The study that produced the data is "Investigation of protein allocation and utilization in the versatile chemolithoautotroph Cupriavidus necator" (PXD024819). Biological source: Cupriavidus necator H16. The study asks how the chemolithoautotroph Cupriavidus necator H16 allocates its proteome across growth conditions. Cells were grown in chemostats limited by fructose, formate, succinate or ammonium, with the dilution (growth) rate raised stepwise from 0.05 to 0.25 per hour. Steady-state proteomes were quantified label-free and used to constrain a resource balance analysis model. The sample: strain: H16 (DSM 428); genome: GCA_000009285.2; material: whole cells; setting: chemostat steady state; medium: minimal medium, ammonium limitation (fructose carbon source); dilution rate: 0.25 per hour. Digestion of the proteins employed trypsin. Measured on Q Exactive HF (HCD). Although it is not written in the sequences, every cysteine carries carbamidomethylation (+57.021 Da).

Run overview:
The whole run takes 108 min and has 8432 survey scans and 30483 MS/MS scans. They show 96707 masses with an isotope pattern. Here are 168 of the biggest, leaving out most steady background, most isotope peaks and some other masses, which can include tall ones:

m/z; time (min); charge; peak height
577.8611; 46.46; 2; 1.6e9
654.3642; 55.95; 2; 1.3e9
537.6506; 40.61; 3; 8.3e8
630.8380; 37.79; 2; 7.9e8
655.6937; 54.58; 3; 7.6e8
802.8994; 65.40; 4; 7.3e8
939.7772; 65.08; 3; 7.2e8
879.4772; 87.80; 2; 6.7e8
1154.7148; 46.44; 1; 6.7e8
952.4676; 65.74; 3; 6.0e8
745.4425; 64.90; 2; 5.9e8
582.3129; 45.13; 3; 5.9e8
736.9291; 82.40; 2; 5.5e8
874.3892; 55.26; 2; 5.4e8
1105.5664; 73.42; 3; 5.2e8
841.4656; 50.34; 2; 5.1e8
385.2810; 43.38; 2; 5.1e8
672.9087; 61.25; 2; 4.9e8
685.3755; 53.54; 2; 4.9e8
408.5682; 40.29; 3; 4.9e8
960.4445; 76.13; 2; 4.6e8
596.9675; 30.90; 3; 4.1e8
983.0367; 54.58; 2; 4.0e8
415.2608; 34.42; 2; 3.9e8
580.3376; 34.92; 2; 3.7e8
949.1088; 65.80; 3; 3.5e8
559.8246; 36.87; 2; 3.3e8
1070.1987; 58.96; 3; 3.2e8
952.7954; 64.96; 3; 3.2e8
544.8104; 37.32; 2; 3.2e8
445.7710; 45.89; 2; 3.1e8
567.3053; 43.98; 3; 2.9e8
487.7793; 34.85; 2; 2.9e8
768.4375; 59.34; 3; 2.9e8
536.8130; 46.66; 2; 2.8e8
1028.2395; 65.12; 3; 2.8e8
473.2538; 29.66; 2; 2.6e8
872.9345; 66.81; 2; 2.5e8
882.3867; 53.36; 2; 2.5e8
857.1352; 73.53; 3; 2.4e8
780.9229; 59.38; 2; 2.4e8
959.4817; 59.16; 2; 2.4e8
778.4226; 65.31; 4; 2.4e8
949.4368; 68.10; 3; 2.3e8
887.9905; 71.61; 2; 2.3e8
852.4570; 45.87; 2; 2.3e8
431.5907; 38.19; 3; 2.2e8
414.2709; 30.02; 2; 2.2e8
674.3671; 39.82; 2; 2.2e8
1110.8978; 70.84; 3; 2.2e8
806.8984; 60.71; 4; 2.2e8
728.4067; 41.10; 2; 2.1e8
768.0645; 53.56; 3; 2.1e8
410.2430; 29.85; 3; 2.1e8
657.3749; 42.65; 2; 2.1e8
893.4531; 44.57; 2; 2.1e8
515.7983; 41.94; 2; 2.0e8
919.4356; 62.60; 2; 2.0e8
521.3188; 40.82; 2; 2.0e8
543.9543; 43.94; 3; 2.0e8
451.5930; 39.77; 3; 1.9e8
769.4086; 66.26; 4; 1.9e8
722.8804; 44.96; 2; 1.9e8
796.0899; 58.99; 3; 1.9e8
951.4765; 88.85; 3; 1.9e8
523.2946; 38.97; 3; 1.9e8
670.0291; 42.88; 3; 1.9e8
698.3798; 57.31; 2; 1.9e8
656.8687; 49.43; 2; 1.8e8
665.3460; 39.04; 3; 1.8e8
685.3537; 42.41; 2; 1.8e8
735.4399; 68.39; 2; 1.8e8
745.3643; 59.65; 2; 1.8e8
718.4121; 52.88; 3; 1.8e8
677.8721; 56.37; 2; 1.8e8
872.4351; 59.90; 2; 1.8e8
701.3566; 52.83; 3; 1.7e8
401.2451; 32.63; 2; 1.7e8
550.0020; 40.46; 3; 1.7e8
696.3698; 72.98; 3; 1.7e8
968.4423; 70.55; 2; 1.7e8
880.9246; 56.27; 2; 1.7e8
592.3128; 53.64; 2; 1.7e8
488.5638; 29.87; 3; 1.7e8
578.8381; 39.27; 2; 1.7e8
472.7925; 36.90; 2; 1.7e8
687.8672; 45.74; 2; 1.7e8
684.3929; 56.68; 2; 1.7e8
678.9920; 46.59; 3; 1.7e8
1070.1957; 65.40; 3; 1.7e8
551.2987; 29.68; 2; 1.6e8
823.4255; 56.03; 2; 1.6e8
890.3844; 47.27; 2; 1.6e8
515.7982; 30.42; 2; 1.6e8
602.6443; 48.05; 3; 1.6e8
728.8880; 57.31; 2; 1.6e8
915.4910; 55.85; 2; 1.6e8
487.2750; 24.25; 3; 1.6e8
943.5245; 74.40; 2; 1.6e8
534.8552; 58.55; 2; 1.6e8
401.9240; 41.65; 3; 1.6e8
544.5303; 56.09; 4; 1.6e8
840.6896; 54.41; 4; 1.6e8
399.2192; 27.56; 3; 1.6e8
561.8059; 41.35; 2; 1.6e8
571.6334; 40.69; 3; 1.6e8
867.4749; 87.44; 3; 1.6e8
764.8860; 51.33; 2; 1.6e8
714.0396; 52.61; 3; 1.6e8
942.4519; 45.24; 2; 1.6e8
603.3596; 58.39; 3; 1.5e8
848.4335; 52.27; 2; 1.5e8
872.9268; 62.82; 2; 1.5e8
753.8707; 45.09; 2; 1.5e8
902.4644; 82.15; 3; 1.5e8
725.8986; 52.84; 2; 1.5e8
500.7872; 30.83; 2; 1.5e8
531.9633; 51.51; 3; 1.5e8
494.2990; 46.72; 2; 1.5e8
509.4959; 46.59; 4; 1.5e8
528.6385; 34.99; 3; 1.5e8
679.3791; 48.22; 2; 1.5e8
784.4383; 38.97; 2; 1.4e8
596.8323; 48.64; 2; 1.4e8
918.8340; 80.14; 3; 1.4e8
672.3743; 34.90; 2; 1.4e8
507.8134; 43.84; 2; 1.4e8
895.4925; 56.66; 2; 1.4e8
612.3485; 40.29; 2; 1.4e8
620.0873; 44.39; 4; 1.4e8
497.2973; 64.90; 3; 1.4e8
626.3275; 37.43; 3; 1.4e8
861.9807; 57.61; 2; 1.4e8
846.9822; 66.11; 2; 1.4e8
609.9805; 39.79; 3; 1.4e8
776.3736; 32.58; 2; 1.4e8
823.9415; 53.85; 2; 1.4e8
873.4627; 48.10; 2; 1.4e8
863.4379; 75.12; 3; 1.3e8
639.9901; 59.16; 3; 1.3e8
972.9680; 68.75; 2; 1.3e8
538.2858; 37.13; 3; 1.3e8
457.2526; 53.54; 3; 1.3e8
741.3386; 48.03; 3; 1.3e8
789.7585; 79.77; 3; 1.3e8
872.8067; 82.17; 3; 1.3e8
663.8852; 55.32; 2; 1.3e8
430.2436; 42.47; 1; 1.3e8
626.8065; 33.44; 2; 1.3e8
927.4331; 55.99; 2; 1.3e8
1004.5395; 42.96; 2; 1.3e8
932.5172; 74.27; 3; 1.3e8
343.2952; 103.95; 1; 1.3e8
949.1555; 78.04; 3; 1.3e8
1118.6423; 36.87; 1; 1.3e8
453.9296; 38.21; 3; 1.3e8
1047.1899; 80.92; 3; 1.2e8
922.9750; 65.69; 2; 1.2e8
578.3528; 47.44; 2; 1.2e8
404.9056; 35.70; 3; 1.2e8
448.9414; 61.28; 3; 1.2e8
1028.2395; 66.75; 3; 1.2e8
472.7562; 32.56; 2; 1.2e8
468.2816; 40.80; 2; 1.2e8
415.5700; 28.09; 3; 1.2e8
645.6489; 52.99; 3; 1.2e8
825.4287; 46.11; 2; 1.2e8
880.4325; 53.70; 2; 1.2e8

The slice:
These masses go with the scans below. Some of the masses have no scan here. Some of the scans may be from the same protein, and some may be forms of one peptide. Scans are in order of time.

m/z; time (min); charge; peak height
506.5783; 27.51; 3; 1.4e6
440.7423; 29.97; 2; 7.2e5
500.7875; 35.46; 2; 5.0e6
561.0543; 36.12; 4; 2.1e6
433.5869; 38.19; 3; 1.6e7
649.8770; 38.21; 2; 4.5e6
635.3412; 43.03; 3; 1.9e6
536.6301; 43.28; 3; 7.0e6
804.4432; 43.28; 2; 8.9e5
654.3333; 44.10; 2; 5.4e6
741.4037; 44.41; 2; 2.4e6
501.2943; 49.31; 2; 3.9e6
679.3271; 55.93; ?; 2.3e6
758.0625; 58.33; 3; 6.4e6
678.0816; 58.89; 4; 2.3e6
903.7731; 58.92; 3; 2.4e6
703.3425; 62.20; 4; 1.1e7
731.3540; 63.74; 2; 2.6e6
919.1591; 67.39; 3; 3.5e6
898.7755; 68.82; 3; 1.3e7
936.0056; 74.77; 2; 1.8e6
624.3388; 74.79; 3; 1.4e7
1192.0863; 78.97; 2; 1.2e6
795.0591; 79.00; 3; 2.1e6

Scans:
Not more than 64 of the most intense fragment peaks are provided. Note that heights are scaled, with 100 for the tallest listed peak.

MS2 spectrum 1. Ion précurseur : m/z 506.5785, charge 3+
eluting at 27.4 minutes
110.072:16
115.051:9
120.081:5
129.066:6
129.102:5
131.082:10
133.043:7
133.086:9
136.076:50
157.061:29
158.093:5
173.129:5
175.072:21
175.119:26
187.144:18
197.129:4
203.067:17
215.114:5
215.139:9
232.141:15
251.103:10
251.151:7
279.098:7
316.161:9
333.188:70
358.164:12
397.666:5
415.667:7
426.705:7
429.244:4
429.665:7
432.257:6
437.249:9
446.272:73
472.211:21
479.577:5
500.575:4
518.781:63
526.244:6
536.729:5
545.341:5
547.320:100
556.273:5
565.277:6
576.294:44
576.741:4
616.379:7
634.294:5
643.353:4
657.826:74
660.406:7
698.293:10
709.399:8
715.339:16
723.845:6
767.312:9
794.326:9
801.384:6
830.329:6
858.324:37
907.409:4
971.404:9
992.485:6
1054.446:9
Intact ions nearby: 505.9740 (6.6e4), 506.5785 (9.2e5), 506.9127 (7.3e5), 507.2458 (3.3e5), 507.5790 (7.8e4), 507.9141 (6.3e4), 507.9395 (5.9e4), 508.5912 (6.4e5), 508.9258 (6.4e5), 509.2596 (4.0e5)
Ions assigned: 175.119 y1, 232.141 y2, 333.188 y3, 446.272 y4, 547.320 y5, 660.406 y6, 992.485 y9, 565.277 y10 2+, 723.845 y13 2+, 129.066 b2, 526.244 b5, 698.293 b7, 858.324 b8, 429.665 b8 2+, 971.404 b9, 536.729 b10 2+, 158.093 y1-NH3, 215.114 y2-NH3, 316.161 y3-NH3, 429.244 y4-NH3, 556.273 y10-H2O 2+, 634.294 b7-CH4SO, 794.326 b8-CH4SO, 907.409 b9-CH4SO, 1054.446 b10-H2O, 830.329 a8, 500.575 prec-H2O 3+, 187.144 int LT-CO, 197.129 int LT-H2O, 215.139 int LT, 251.151 int LH, 110.072 Imm-H, 133.043 Imm-C(cam)
Peptide call: AGM[Oxidation]LHGDCLTITGR (99%)

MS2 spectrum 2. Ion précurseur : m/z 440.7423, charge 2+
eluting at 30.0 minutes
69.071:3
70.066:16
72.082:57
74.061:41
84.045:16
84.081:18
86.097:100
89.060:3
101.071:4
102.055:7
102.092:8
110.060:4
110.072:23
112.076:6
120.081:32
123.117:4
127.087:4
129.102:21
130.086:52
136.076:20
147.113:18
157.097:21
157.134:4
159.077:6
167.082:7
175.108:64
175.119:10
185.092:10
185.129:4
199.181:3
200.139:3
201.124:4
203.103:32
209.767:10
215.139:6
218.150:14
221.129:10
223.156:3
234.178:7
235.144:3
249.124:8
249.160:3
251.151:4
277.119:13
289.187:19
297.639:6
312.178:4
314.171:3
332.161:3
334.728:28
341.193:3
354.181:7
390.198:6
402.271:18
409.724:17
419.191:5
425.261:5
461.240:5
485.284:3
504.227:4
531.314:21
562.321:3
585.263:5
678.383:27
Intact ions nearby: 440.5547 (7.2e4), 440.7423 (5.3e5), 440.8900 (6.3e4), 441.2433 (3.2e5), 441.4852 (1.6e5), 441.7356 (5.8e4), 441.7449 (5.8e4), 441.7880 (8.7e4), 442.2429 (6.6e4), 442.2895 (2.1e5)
Ions assigned: 147.113 y1, 218.150 y2, 289.187 y3, 402.271 y4, 531.314 y5, 678.383 y6, 203.103 b2, 129.102 y1-H2O, 130.086 y1-NH3, 200.139 y2-H2O, 201.124 y2-NH3, 185.092 b2-H2O, 332.161 b3-H2O, 74.061 a1, 175.108 a2, 157.134 int IA-CO, 185.129 int IA, 221.129 int TF-CO, 249.124 int TF, 277.119 int FE, 314.171 int EIA, 461.240 int FEIA, 84.045 Imm-E-H2O, 84.081 Imm-K-NH3, 86.097 Imm-L/I, 102.055 Imm-E, 120.081 Imm-F
Peptide call: TTFEIAAK (99%)

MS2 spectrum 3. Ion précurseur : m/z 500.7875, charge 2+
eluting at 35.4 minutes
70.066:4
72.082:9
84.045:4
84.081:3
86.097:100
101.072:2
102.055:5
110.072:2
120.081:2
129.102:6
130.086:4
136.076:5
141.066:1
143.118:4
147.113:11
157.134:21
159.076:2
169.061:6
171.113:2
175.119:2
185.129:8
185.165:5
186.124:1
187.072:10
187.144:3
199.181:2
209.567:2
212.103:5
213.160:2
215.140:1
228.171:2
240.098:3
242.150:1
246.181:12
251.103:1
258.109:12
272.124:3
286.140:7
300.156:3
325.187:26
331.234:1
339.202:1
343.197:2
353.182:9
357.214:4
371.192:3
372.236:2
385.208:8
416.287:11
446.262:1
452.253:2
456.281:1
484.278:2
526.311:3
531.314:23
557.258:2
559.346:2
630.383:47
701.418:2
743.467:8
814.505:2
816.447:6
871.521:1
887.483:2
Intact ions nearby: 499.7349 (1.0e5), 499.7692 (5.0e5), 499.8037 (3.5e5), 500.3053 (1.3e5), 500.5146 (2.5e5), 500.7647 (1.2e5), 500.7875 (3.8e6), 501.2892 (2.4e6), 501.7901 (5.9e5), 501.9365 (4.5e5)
Ions assigned: 147.113 y1, 331.234 y3, 446.262 y4, 559.346 y5, 630.383 y6, 701.418 y7, 816.447 y8, 887.483 y9, 185.129 b2, 300.156 b3, 371.192 b4, 129.102 y1-H2O, 130.086 y1-NH3, 353.182 b4-H2O, 157.134 a2, 343.197 a4, 159.076 int AD-CO, 187.072 int AD, 258.109 int ADA, 84.081 Imm-K-NH3, 86.097 Imm-L/I
Peptide call: LADAAIDAIK (99%)

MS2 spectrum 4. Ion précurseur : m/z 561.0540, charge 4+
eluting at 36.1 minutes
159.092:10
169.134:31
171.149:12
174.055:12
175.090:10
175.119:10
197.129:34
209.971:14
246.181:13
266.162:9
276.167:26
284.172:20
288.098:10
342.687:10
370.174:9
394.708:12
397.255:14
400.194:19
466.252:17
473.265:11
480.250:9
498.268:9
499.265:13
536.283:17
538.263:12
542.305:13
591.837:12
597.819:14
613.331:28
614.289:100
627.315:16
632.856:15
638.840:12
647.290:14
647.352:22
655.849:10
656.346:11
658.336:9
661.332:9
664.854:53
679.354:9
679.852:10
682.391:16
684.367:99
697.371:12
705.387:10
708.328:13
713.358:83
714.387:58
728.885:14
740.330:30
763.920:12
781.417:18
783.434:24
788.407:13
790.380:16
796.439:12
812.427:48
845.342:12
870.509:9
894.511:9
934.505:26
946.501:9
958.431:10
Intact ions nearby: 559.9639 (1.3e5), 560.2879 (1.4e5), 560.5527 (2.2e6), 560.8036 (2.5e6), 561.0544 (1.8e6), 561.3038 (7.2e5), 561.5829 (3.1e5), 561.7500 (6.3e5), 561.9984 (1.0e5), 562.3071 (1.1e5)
Ions assigned: 284.172 y2, 397.255 y3, 613.331 y5, 684.367 y6, 342.687 y6 2+, 783.434 y7, 946.501 y8, 658.336 y12 2+, 197.129 b2, 796.439 b7, 647.352 b12 2+, 728.885 b13 2+, 266.162 y2-H2O, 638.840 b12-NH3 2+, 169.134 a2, 370.174 int PSGQ, 697.371 int PVICNL
Peptide call: VPVICNLKPSGQYVATDLHK as its M+2 isotope (90%)

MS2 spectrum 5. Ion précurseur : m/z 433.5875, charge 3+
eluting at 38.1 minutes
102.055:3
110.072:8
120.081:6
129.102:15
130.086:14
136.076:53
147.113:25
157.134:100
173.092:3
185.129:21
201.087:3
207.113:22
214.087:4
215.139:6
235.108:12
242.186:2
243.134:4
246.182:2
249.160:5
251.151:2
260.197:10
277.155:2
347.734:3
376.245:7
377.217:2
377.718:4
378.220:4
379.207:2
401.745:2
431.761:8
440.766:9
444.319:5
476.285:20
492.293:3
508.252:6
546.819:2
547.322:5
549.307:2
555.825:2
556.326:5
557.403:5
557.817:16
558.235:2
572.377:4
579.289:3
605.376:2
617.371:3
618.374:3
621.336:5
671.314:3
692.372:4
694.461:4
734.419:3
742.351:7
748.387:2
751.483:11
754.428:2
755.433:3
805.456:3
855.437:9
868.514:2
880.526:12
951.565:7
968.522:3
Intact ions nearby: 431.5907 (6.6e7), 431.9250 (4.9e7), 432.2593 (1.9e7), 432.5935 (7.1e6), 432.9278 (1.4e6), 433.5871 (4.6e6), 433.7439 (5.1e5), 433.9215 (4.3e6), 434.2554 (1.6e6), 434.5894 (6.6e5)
Ions assigned: 147.113 y1, 260.197 y2, 444.319 y4, 557.403 y5, 694.461 y6, 347.734 y6 2+, 751.483 y7, 376.245 y7 2+, 880.526 y8, 440.766 y8 2+, 951.565 y9, 476.285 y9 2+, 557.817 y10 2+, 185.129 b2, 742.351 b7, 855.437 b8, 129.102 y1-H2O, 130.086 y1-NH3, 242.186 y2-H2O, 431.761 y8-H2O 2+, 549.307 y10-NH3 2+, 157.134 a2, 173.092 int AE-CO, 201.087 int AE, 207.113 int YA-CO, 235.108 int YA, 249.160 int LY-CO, 251.151 int HL, 277.155 int LY, 379.207 int GHLA, 102.055 Imm-E, 110.072 Imm-H, 136.076 Imm-Y
Peptide call: ALYAEGHLAILK (99%)

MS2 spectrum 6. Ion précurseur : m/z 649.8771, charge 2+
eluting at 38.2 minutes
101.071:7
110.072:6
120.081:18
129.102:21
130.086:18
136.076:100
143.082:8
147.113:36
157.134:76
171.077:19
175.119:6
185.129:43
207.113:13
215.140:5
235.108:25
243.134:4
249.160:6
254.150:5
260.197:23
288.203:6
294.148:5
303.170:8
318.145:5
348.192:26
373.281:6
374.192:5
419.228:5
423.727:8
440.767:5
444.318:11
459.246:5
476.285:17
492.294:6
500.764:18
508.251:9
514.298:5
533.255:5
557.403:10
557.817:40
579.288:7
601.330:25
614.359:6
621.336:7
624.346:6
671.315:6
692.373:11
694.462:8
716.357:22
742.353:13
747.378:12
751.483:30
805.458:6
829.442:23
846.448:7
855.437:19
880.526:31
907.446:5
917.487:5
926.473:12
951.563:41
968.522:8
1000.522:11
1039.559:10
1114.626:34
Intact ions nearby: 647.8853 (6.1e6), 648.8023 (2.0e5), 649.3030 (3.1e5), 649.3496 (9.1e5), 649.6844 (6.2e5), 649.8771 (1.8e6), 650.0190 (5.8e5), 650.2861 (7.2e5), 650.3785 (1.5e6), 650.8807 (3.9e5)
The same neutral mass as scan 5, at another charge and at about the same time. The peaks in common include that scan's y5, y6, y7, y8, y8 2+, y9, y9 2+ and y10 2+.
Ions assigned: 147.113 y1, 260.197 y2, 373.281 y3, 444.318 y4, 557.403 y5, 694.462 y6, 751.483 y7, 880.526 y8, 440.767 y8 2+, 951.563 y9, 476.285 y9 2+, 1114.626 y10, 557.817 y10 2+, 614.359 y11 2+, 185.129 b2, 348.192 b3, 419.228 b4, 742.353 b7, 855.437 b8, 926.473 b9, 1039.559 b10, 129.102 y1-H2O, 130.086 y1-NH3, 157.134 a2, 207.113 int YA-CO, 235.108 int YA, 110.072 Imm-H, 136.076 Imm-Y
Peptide call: ALYAEGHLAILK (99%)

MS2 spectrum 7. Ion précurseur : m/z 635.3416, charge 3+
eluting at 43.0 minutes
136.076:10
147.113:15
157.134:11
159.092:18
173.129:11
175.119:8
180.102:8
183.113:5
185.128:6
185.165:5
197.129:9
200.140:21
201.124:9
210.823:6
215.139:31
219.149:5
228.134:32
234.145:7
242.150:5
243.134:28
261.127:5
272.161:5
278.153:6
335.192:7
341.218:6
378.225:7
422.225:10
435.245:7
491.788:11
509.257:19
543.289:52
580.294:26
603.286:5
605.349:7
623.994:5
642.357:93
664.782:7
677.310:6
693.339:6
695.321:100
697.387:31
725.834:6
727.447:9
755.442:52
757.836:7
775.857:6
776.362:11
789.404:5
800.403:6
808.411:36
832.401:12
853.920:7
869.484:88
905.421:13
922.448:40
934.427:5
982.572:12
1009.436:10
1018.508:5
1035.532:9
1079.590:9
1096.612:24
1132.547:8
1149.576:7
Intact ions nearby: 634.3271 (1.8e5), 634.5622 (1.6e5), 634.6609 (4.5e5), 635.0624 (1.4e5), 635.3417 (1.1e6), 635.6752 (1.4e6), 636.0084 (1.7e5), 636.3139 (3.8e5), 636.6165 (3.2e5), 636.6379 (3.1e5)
Ions assigned: 147.113 y1, 234.145 y2, 335.192 y3, 422.225 y4, 509.257 y5, 580.294 y6, 695.321 y7, 808.411 y8, 922.448 y9, 1035.532 y10, 1149.576 y11, 543.289 b5, 642.357 b6, 755.442 b7, 378.225 b7 2+, 869.484 b8, 435.245 b8 2+, 982.572 b9, 491.788 b9 2+, 1096.612 b10, 605.349 b11 2+, 677.310 y7-H2O, 905.421 y9-NH3, 1018.508 y10-NH3, 1132.547 y11-NH3, 1079.590 b10-NH3, 727.447 a7, 173.129 int LS-CO, 183.113 int LS-H2O, 200.140 int LN-CO, 201.124 int LS, 228.134 int LN, 272.161 int LSA, 341.218 int LNL
Peptide call: RLSADVLNLNIN[Deamidated]ASSTSK (99%)

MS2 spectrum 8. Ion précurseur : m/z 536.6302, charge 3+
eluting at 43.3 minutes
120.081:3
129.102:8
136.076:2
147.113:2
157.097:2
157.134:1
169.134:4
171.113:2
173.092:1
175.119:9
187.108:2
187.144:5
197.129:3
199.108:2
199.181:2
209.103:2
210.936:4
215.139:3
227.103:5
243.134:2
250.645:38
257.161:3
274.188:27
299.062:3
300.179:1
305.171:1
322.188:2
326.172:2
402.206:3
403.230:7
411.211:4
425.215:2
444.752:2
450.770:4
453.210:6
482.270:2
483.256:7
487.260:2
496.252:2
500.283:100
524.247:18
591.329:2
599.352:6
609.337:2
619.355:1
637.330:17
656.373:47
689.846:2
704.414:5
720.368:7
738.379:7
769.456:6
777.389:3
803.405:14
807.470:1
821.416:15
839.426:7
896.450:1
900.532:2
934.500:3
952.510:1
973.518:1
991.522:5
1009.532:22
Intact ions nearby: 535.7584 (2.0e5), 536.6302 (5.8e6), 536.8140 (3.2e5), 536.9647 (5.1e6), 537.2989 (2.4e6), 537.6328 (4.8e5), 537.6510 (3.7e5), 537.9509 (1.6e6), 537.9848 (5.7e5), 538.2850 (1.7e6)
Ions assigned: 175.119 y1, 274.188 y2, 403.230 y3, 500.283 y4, 250.645 y4 2+, 599.352 y5, 300.179 y5 2+, 656.373 y6, 769.456 y7, 453.210 b4, 524.247 b5, 637.330 b6, 738.379 b7, 839.426 b8, 952.510 b9, 1009.532 b10, 257.161 y2-NH3, 482.270 y4-H2O, 483.256 y4-NH3, 720.368 b7-H2O, 821.416 b8-H2O, 411.211 b8-H2O 2+, 934.500 b9-H2O, 991.522 b10-H2O, 425.215 a4, 496.252 a5, 609.337 a6, 129.102 int GV-CO, 157.097 int GV, 169.134 int VP-CO, 171.113 int LG, 187.144 int LT-CO, 197.129 int VP, 199.108 int PE-CO, 209.103 int HA, 215.139 int LT, 227.103 int PE, 322.188 int IHA, 326.172 int VPE
Peptide call: SDIHALTTLGVPEVR (99%)

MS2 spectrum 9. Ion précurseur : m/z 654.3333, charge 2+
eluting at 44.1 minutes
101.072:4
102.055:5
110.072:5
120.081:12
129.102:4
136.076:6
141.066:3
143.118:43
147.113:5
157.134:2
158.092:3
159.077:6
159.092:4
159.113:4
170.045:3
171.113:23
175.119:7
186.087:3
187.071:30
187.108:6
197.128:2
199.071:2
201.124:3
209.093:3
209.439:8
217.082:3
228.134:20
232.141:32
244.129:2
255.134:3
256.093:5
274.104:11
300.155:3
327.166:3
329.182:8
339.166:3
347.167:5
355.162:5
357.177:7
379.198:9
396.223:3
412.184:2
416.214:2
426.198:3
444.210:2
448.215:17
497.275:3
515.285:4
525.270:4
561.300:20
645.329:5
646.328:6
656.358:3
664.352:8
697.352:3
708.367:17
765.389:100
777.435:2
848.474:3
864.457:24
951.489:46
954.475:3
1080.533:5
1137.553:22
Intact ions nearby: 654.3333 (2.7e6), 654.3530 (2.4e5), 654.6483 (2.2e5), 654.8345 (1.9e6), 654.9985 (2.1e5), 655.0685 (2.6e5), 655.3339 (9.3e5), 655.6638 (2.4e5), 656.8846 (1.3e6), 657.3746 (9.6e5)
Ions assigned: 175.119 y1, 232.141 y2, 347.167 y3, 448.215 y4, 561.300 y5, 708.367 y6, 765.389 y7, 864.457 y8, 951.489 y9, 1080.533 y10, 1137.553 y11, 171.113 b2, 228.134 b3, 357.177 b4, 444.210 b5, 158.092 y1-NH3, 339.166 b4-H2O, 426.198 b5-H2O, 525.270 b6-H2O, 143.118 a2, 329.182 a4, 416.214 a5, 645.329 prec-H2O 2+, 159.077 int GE-CO, 159.113 int SV-CO, 187.071 int GE, 187.108 int SV, 199.071 int ES-H2O, 217.082 int ES, 244.129 int SVG, 256.093 int GES-H2O, 274.104 int GES, 300.155 int LGE, 102.055 Imm-E, 120.081 Imm-F
Peptide call: GLGESVGFITDGR (99%)

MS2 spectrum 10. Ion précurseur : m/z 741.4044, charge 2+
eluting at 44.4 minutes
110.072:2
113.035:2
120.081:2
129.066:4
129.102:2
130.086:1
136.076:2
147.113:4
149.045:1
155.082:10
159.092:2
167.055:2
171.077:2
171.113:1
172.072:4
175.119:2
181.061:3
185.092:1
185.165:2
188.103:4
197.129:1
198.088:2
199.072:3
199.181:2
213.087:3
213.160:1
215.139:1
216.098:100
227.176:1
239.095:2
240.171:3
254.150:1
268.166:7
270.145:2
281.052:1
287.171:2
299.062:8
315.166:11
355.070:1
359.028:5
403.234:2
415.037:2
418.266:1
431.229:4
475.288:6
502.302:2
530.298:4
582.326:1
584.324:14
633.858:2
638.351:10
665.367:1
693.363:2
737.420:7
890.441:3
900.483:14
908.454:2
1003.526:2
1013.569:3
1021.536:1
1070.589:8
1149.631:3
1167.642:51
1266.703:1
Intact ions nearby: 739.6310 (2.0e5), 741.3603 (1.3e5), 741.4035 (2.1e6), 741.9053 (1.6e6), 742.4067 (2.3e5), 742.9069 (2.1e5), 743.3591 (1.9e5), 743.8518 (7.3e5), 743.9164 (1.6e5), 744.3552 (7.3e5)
Ions assigned: 147.113 y1, 418.266 y4, 475.288 y5, 638.351 y6, 737.420 y7, 900.483 y8, 1013.569 y9, 1070.589 y10, 1167.642 y11, 584.324 y11 2+, 1266.703 y12, 633.858 y12 2+, 216.098 b2, 315.166 b3, 582.326 b6, 129.102 y1-H2O, 130.086 y1-NH3, 1149.631 y11-H2O, 198.088 b2-H2O, 199.072 b2-NH3, 188.103 a2, 287.171 a3, 155.082 int PG, 171.113 int GI, 197.129 int VP, 215.139 int TI, 254.150 int VPG, 268.166 int PGI, 431.229 int PGIY, 530.298 int PGIYV, 693.363 int PGIYVY, 136.076 Imm-Y
Peptide call: TNVPGIYVYGGTIK (99%)

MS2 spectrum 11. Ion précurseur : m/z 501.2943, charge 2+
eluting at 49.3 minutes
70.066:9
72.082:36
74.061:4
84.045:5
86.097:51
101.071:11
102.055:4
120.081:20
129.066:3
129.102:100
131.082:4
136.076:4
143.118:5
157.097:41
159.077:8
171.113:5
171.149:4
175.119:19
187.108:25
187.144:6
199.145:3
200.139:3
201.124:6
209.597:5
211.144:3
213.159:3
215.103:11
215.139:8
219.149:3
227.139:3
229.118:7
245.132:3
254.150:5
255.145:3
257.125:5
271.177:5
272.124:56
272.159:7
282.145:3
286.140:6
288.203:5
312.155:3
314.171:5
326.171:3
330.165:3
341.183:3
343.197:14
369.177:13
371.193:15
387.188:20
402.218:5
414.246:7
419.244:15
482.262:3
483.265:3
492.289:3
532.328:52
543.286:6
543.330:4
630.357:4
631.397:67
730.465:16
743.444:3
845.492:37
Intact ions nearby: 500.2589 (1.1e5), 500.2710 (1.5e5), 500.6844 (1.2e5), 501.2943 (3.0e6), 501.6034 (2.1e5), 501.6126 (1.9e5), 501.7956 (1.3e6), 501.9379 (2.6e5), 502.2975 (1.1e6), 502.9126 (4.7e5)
Ions assigned: 175.119 y1, 288.203 y2, 419.244 y3, 532.328 y4, 631.397 y5, 730.465 y6, 845.492 y7, 157.097 b2, 272.124 b3, 371.193 b4, 271.177 y2-NH3, 402.218 y3-NH3, 414.246 y7-H2O 2+, 129.102 a2, 343.197 a4, 492.289 prec-H2O 2+, 171.149 int VV-CO, 187.108 int VD-CO, 199.145 int VV, 213.159 int VI, 215.103 int VD, 245.132 int IM, 314.171 int VDV, 72.082 Imm-V, 86.097 Imm-L/I
Peptide call: GVDVVIMLR (99%)

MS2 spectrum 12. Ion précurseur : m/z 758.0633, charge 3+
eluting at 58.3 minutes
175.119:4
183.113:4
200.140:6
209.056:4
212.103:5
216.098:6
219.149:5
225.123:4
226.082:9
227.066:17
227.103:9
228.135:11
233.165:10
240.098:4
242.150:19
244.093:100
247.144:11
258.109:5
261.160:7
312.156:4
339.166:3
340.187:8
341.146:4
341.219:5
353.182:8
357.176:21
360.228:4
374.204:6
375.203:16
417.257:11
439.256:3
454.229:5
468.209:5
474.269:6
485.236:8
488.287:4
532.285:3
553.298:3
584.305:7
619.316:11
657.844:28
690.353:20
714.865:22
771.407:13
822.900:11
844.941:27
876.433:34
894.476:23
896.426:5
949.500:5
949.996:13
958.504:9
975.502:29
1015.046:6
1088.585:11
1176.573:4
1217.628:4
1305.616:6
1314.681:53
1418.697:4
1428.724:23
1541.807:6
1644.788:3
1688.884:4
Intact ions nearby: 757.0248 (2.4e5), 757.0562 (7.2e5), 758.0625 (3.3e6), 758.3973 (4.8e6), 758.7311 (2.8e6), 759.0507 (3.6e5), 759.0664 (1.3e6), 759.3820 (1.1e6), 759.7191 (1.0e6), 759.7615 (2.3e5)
Ions assigned: 417.257 y3, 532.285 y4, 619.316 y5, 690.353 y6, 876.433 y7, 975.502 y8, 1088.585 y9, 1217.628 y10, 1314.681 y11, 657.844 y11 2+, 1428.724 y12, 714.865 y12 2+, 1541.807 y13, 771.407 y13 2+, 1688.884 y14, 844.941 y14 2+, 894.476 y15 2+, 1015.046 y17 2+, 244.093 b2, 357.176 b3, 485.236 b4, 584.305 b5, 958.504 b8, 949.500 y16-H2O 2+, 949.996 y16-NH3 2+, 226.082 b2-H2O, 227.066 b2-NH3, 339.166 b3-H2O, 468.209 b4-NH3, 216.098 a2, 200.140 int QV-CO, 212.103 int NP, 219.149 int VF-CO, 227.103 int PE, 228.135 int QV, 233.165 int FI-CO, 242.150 int QL, 247.144 int VF, 261.160 int FI, 340.187 int PEI, 341.146 int NPE, 341.219 int LQV, 360.228 int VFI, 375.203 int QVF, 439.256 int PEIV, 454.229 int INPE, 474.269 int VFIN, 488.287 int LQVF
Peptide call: DQLQVFINPEIVWASDNRK (99%)

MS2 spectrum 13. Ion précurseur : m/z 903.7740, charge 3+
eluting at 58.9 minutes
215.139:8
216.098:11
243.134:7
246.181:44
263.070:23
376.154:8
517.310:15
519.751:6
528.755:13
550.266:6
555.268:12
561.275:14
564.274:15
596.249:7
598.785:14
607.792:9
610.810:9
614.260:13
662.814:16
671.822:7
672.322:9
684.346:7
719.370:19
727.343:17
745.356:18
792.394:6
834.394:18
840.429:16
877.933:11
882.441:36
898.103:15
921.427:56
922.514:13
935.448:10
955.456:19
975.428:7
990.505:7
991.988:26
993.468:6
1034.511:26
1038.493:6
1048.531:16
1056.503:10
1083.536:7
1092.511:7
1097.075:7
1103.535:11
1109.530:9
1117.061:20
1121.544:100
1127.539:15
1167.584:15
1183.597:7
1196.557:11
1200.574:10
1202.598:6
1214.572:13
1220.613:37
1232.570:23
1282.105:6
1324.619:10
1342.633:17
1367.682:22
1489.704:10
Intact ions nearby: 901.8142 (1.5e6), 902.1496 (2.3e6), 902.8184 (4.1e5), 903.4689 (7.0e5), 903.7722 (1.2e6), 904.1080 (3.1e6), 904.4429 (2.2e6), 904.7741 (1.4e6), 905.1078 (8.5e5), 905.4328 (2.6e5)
Ions assigned: 246.181 y2, 517.310 y4, 719.370 y6, 834.394 y7, 921.427 y8, 1034.511 y9, 1121.544 y10, 561.275 y10 2+, 1220.613 y11, 610.810 y11 2+, 1367.682 y12, 684.346 y12 2+, 877.933 y16 2+, 935.448 y17 2+, 991.988 y18 2+, 1048.531 y19 2+, 1117.061 y20 2+, 1167.584 y21 2+, 263.070 b2, 376.154 b3, 614.260 b5, 727.343 b6, 840.429 b7, 955.456 b8, 1056.503 b9, 528.755 b9 2+, 1127.539 b10, 564.274 b10 2+, 1214.572 b11, 607.792 b11 2+, 1342.633 b12, 671.822 b12 2+, 1489.704 b13, 745.356 b13 2+, 1232.570 b22 2+, 1282.105 b23 2+, 1103.535 y10-H2O, 1202.598 y11-H2O, 550.266 b5-CH4SO, 596.249 b5-H2O, 1038.493 b9-H2O, 519.751 b9-H2O 2+, 1109.530 b10-H2O, 555.268 b10-H2O 2+, 1196.557 b11-H2O, 598.785 b11-H2O 2+, 1324.619 b12-H2O, 662.814 b12-H2O 2+, 882.441 prec-CH4SO 3+, 898.103 prec-NH3 3+, 215.139 int IT, 216.098 int SQ, 672.322 b12 2+ iso1
Peptide call: DM[Oxidation]ITHILDTASQFVSLSDSDRDVK (99%)

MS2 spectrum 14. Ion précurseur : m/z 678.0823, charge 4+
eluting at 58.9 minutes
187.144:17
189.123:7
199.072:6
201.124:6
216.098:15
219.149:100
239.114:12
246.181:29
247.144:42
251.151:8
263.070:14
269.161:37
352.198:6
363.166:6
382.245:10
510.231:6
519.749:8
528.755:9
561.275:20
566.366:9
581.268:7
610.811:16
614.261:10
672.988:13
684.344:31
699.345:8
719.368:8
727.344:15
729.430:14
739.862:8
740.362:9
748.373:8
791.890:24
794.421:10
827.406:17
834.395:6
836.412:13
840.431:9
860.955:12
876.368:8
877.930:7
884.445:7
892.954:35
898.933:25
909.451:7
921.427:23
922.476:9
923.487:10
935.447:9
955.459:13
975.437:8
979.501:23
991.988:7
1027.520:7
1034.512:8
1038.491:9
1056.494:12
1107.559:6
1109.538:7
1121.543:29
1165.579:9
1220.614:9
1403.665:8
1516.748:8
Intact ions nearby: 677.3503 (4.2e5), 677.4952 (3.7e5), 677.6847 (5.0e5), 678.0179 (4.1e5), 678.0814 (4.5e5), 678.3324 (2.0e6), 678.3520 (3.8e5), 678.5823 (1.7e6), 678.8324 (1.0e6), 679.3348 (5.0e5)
The same neutral mass as scan 13, at another charge and at about the same time. The peaks in common include scan 13's y10, y10 2+, y11, y11 2+, y12 2+, y16 2+, y17 2+ and y18 2+.
Ions assigned: 246.181 y2, 719.368 y6, 834.395 y7, 921.427 y8, 1034.512 y9, 1121.543 y10, 561.275 y10 2+, 1220.614 y11, 610.811 y11 2+, 684.344 y12 2+, 748.373 y13 2+, 791.890 y14 2+, 827.406 y15 2+, 877.930 y16 2+, 935.447 y17 2+, 991.988 y18 2+, 263.070 b2, 614.261 b5, 727.344 b6, 840.431 b7, 955.459 b8, 1056.494 b9, 528.755 b9 2+, 739.862 y13-NH3 2+, 199.072 b2-CH4SO, 1038.491 b9-H2O, 519.749 b9-H2O 2+, 1109.538 b10-H2O, 699.345 a6, 201.124 int SL, 216.098 int SQ, 219.149 int FV-CO, 239.114 int TH, 247.144 int FV, 251.151 int HI, 352.198 int ITH, 363.166 int SQF, 740.362 y13-NH3 2+ iso1
Peptide call: DM[Oxidation]ITHILDTASQFVSLSDSDRDVK (99%)

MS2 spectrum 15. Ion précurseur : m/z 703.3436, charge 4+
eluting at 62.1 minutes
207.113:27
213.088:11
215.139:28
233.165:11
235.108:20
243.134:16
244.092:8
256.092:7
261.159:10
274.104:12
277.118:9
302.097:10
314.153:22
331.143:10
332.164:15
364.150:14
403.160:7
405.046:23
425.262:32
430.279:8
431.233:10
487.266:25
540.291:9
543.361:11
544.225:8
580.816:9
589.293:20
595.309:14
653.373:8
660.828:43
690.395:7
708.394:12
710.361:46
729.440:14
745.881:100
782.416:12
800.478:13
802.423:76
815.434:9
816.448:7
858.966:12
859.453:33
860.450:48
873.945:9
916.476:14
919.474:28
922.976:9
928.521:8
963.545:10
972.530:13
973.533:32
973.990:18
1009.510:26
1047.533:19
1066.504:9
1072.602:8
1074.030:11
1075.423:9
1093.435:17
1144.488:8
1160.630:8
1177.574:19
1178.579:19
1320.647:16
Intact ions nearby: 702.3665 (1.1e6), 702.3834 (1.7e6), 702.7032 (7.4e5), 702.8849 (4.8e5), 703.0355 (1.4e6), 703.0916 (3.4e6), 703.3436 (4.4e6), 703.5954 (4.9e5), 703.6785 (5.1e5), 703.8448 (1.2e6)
Ions assigned: 425.262 y3, 540.291 y4, 653.373 y5, 782.416 y6, 919.474 y7, 1047.533 y8, 580.816 y9 2+, 1320.647 y10, 660.828 y10 2+, 710.361 y11 2+, 745.881 y12 2+, 802.423 y13 2+, 858.966 y14 2+, 916.476 y15 2+, 973.990 y16 2+, 1009.510 y17 2+, 1074.030 y18 2+, 274.104 b3, 1093.435 b10, 256.092 b3-H2O, 403.160 b4-H2O, 1075.423 b10-H2O, 207.113 int SF-CO, 215.139 int EL-CO, 235.108 int SF, 243.134 int EL, 277.118 int FE, 302.097 int ADD, 331.143 int AVC, 364.150 int ESF
Peptide call: GESFELEADDLLAVCIQHEIDHLR as its M+1 isotope (99%)

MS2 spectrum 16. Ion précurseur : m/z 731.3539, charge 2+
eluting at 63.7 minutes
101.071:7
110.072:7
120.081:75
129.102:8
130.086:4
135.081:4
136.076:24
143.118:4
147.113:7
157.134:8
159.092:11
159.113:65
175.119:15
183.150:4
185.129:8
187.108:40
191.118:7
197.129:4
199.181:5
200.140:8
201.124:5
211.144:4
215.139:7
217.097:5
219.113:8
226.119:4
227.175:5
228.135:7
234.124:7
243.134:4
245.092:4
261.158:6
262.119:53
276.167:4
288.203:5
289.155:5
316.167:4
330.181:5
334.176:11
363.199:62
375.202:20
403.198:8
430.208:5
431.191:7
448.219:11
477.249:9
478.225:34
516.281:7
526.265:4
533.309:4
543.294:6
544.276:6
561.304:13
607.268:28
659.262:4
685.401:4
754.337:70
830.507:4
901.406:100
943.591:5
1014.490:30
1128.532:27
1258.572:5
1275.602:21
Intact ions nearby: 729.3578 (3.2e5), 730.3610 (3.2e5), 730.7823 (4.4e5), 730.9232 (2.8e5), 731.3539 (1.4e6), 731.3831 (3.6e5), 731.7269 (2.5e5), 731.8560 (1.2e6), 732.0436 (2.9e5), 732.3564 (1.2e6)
Ions assigned: 175.119 y1, 276.167 y2, 363.199 y3, 478.225 y4, 607.268 y5, 754.337 y6, 901.406 y7, 1014.490 y8, 1128.532 y9, 1275.602 y10, 187.108 b2, 334.176 b3, 448.219 b4, 561.304 b5, 1258.572 y10-NH3, 316.167 b3-H2O, 430.208 b4-H2O, 431.191 b4-NH3, 543.294 b5-H2O, 544.276 b5-NH3, 159.113 a2, 533.309 a5, 200.140 int NL-CO, 228.135 int NL, 234.124 int FN-CO, 261.158 int LF, 262.119 int FN, 375.202 int FNL, 120.081 Imm-F
Peptide call: SVFNLFFEN[Deamidated]STR (99%)

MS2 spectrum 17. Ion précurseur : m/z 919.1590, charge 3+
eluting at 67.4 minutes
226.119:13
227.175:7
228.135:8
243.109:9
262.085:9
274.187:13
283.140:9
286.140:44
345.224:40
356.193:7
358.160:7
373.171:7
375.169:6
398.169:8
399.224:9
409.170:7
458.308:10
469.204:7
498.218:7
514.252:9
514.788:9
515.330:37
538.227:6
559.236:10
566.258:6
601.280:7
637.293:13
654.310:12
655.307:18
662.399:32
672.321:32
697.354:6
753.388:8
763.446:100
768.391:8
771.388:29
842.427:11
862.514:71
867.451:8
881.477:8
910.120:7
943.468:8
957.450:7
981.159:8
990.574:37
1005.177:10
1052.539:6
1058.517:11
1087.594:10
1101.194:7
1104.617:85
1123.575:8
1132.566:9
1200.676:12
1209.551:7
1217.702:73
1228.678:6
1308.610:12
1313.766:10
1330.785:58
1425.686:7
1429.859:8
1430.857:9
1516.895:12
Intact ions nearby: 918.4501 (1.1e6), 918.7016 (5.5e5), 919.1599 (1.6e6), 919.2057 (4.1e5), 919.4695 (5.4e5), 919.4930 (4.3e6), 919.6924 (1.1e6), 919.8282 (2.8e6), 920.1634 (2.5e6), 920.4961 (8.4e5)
Ions assigned: 274.187 y2, 345.224 y3, 458.308 y4, 515.330 y5, 662.399 y6, 763.446 y7, 862.514 y8, 990.574 y9, 1104.617 y10, 1217.702 y11, 1330.785 y12, 1429.859 y13, 1516.895 y14, 286.140 b3, 399.224 b4, 514.252 b5, 601.280 b6, 672.321 b7, 771.388 b8, 842.427 b9, 957.450 b10, 1425.686 b15, 1087.594 y10-NH3, 1200.676 y11-NH3, 1313.766 y12-NH3, 654.310 b7-H2O, 1308.610 b14-H2O, 226.119 int PQ, 227.175 int IL, 228.135 int LN, 243.109 int NQ, 283.140 int GPQ, 356.193 int LNQ, 358.160 int EID, 373.171 int DSAV, 398.169 int DGPQ, 1430.857 y13 iso1
Peptide call: GVEIDSAVADGPQSVILNQVTFGIAVR (99%)

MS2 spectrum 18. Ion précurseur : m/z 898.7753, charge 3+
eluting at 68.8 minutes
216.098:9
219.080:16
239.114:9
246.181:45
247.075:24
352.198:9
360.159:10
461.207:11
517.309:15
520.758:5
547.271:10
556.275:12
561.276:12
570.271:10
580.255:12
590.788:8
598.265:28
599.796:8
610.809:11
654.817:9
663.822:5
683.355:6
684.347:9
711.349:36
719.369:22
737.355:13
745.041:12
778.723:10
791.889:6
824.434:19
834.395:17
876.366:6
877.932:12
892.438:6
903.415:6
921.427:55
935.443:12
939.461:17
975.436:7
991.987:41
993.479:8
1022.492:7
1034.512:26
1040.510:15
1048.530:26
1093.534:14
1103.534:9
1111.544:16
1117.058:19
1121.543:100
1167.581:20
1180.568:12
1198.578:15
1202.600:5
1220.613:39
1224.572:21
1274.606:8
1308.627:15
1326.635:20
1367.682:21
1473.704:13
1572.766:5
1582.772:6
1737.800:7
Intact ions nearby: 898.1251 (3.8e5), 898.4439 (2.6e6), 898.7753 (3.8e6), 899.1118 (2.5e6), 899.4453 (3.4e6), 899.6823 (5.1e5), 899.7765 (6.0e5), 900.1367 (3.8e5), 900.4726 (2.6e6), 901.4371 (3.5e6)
Ions assigned: 246.181 y2, 517.309 y4, 719.369 y6, 834.395 y7, 921.427 y8, 1034.512 y9, 1121.543 y10, 561.276 y10 2+, 1220.613 y11, 610.809 y11 2+, 1367.682 y12, 684.347 y12 2+, 1582.772 y14, 791.889 y14 2+, 877.932 y16 2+, 935.443 y17 2+, 991.987 y18 2+, 1048.530 y19 2+, 1117.058 y20 2+, 1167.581 y21 2+, 778.723 y21 3+, 247.075 b2, 360.159 b3, 461.207 b4, 598.265 b5, 711.349 b6, 824.434 b7, 939.461 b8, 1040.510 b9, 520.758 b9 2+, 1111.544 b10, 556.275 b10 2+, 1198.578 b11, 599.796 b11 2+, 1326.635 b12, 663.822 b12 2+, 1473.704 b13, 737.355 b13 2+, 1572.766 b14, 1224.572 b22 2+, 903.415 y8-H2O, 1103.534 y10-H2O, 1202.600 y11-H2O, 580.255 b5-H2O, 1022.492 b9-H2O, 1093.534 b10-H2O, 547.271 b10-H2O 2+, 1180.568 b11-H2O, 590.788 b11-H2O 2+, 1308.627 b12-H2O, 654.817 b12-H2O 2+, 219.080 a2, 570.271 a5, 683.355 a6, 892.438 prec-H2O 3+, 216.098 int SQ, 239.114 int TH, 352.198 int ITH
Peptide call: DMITHILDTASQFVSLSDSDRDVK as its M+1 isotope (99%)

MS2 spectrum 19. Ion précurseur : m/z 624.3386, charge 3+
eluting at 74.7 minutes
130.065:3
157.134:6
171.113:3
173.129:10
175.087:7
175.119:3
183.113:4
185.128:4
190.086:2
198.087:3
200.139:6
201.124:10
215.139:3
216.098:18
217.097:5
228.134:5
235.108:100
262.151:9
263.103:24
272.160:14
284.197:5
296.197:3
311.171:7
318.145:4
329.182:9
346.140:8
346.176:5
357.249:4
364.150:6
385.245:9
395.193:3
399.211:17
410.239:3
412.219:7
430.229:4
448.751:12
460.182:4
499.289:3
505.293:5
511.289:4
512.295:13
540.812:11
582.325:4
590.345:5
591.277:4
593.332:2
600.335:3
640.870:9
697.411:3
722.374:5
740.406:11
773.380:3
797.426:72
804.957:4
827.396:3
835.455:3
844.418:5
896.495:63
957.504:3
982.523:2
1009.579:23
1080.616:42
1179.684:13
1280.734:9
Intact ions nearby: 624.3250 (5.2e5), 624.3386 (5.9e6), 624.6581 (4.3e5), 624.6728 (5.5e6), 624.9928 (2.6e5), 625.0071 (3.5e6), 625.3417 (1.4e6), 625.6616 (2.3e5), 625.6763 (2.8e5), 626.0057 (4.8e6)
Ions assigned: 175.119 y1, 262.151 y2, 399.211 y3, 512.295 y4, 740.406 y6, 797.426 y7, 896.495 y8, 448.751 y8 2+, 1009.579 y9, 505.293 y9 2+, 1080.616 y10, 540.812 y10 2+, 1179.684 y11, 590.345 y11 2+, 1280.734 y12, 640.870 y12 2+, 697.411 y13 2+, 804.957 y15 2+, 263.103 b2, 364.150 b3, 591.277 b5, 346.140 b3-H2O, 460.182 b4-H2O, 773.380 b7-H2O, 844.418 b8-H2O, 957.504 b9-H2O, 235.108 a2, 157.134 int AI-CO, 171.113 int VA, 173.129 int TV-CO, 183.113 int TV-H2O, 185.128 int AI, 198.087 int TN-H2O, 200.139 int NL-CO, 201.124 int TV, 215.139 int LT, 216.098 int TN, 228.134 int NL, 272.160 int TVA, 284.197 int VAI, 311.171 int TNL-H2O, 329.182 int TNL, 385.245 int LTVA, 430.229 int TNLT
Peptide call: DFTNLTVAIVGDILHSR (99%)

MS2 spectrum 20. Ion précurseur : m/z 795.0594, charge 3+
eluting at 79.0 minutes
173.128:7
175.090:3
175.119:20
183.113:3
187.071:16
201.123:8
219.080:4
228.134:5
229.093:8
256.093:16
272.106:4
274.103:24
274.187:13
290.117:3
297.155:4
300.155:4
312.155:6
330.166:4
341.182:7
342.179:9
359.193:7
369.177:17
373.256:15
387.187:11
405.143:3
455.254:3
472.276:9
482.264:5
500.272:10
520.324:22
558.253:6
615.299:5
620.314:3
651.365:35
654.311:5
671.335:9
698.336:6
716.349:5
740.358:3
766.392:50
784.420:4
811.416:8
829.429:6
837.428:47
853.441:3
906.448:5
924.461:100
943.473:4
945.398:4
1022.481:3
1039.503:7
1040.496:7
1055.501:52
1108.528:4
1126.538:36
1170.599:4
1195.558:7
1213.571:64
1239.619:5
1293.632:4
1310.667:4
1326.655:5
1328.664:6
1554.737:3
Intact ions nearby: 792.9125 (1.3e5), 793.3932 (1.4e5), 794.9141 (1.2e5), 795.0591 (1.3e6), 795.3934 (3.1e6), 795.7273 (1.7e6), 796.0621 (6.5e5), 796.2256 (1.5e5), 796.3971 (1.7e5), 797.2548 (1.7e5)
Ions assigned: 175.119 y1, 274.187 y2, 373.256 y3, 520.324 y4, 651.365 y5, 766.392 y6, 837.428 y7, 924.461 y8, 1055.501 y9, 1126.538 y10, 1213.571 y11, 1326.655 y12, 1554.737 y14, 187.071 b2, 274.103 b3, 387.187 b4, 500.272 b5, 615.299 b6, 716.349 b7, 829.429 b8, 943.473 b9, 1170.599 b11, 1328.664 b13, 906.448 y8-H2O, 1108.528 y10-H2O, 1195.558 y11-H2O, 256.093 b3-H2O, 369.177 b4-H2O, 482.264 b5-H2O, 698.336 b7-H2O, 811.416 b8-H2O, 1039.503 b10-H2O, 1040.496 b10-NH3, 1239.619 b12-H2O, 1310.667 b13-H2O, 359.193 a4, 472.276 a5, 173.128 int SL-CO, 183.113 int SL-H2O, 201.123 int SL, 219.080 int MS, 228.134 int IN, 229.093 int NN, 272.106 int SAM-H2O, 290.117 int SAM, 312.155 int ESL-H2O, 330.166 int ESL, 342.179 int INN, 405.143 int MSAD
Peptide call: GESLLDTINNLSAMSADMFVVR (99%)

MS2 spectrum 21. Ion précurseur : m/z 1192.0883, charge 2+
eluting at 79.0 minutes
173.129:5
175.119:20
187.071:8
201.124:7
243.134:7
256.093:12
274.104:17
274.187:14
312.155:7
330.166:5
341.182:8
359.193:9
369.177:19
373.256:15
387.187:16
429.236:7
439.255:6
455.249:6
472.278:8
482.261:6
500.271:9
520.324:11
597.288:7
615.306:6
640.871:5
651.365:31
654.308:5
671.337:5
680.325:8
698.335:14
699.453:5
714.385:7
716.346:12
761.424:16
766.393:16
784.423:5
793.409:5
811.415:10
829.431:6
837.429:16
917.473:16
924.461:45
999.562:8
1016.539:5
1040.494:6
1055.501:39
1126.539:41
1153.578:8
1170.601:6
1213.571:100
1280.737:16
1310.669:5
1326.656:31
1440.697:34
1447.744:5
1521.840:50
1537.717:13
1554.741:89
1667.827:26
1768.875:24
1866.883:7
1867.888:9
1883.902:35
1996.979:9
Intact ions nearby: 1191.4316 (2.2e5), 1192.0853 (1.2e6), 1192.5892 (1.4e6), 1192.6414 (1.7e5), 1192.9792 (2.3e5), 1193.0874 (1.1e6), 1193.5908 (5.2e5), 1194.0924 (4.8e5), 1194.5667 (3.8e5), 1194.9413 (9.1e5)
Same neutral mass as scan 20, in a different charge state and at about the same time. The peaks in common include that scan's y6, y7, y8, y9, y10, y11, y12 and y14.
Ions assigned: 175.119 y1, 274.187 y2, 373.256 y3, 520.324 y4, 651.365 y5, 766.393 y6, 837.429 y7, 924.461 y8, 1055.501 y9, 1126.539 y10, 1213.571 y11, 1326.656 y12, 1440.697 y13, 1554.741 y14, 1667.827 y15, 1768.875 y16, 1883.902 y17, 1996.979 y18, 187.071 b2, 274.104 b3, 387.187 b4, 500.271 b5, 716.346 b7, 829.431 b8, 1170.601 b11, 1537.717 y14-NH3, 1866.883 y17-NH3, 256.093 b3-H2O, 369.177 b4-H2O, 482.261 b5-H2O, 597.288 b6-H2O, 698.335 b7-H2O, 811.415 b8-H2O, 1040.494 b10-NH3, 1153.578 b11-NH3, 1310.669 b13-H2O, 359.193 a4, 472.278 a5, 173.129 int SL-CO, 201.124 int SL, 312.155 int ESL-H2O, 330.166 int ESL, 429.236 int SLLD, 1867.888 y17-NH3 iso1
Peptide call: GESLLDTINNLSAMSADMFVVR (99%)

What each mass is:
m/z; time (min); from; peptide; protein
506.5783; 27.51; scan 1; AGM[Oxidation]LHGDCLTITGR; ilvD
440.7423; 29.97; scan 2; TTFEIAAK; pyrB
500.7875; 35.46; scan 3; LADAAIDAIK; ilvD
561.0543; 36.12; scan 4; VPVICNLKPSGQYVATDLHK as its M+2 isotope; ilvD
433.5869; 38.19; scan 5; ALYAEGHLAILK; ilvD
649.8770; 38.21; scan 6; ALYAEGHLAILK; ilvD
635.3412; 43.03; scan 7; RLSADVLNLNIN[Deamidated]ASSTSK; pyrB
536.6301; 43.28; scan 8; SDIHALTTLGVPEVR; pyrB
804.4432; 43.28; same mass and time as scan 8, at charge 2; SDIHALTTLGVPEVR; pyrB
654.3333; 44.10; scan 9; GLGESVGFITDGR; ilvD
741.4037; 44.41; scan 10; TNVPGIYVYGGTIK; ilvD
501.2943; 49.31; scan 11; GVDVVIMLR; pyrB
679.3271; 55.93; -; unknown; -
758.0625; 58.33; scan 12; DQLQVFINPEIVWASDNRK; def
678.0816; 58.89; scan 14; DM[Oxidation]ITHILDTASQFVSLSDSDRDVK; pyrB
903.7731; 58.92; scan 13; DM[Oxidation]ITHILDTASQFVSLSDSDRDVK; pyrB
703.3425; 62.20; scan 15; GESFELEADDLLAVCIQHEIDHLR as its M+1 isotope; def
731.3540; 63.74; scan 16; SVFNLFFEN[Deamidated]STR; pyrB
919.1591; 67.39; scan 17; GVEIDSAVADGPQSVILNQVTFGIAVR; pyrB
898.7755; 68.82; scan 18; DMITHILDTASQFVSLSDSDRDVK as its M+1 isotope; pyrB
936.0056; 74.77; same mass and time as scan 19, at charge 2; DFTNLTVAIVGDILHSR; pyrB
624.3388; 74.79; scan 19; DFTNLTVAIVGDILHSR; pyrB
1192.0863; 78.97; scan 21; GESLLDTINNLSAMSADMFVVR; pyrB
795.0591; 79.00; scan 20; GESLLDTINNLSAMSADMFVVR; pyrB

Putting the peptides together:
- Scans 1, 3, 4, 5, 6, 9 and 10: 6 peptides of Dihydroxy-acid dehydratase (ilvD, Q0K7F8). These scans cover residues 57-66, 137-150, 301-320, 334-347, 373-384 and 459-471 of its 557 residues.
- Scans 2, 7, 8, 11, 13, 14, 16, 17, 18, 19, 20 and 21: 9 peptides of Aspartate carbamoyltransferase catalytic subunit (pyrB, Q0K7N2). These scans cover residues 28-51, 60-71, 74-121, 168-184, 188-202, 231-239 and 285-311 of its 324 residues.
- Scans 12 and 15: 2 peptides of Peptide deformylase (def, Q0K5G5). These scans cover residues 68-86 and 117-140 of its 168 residues.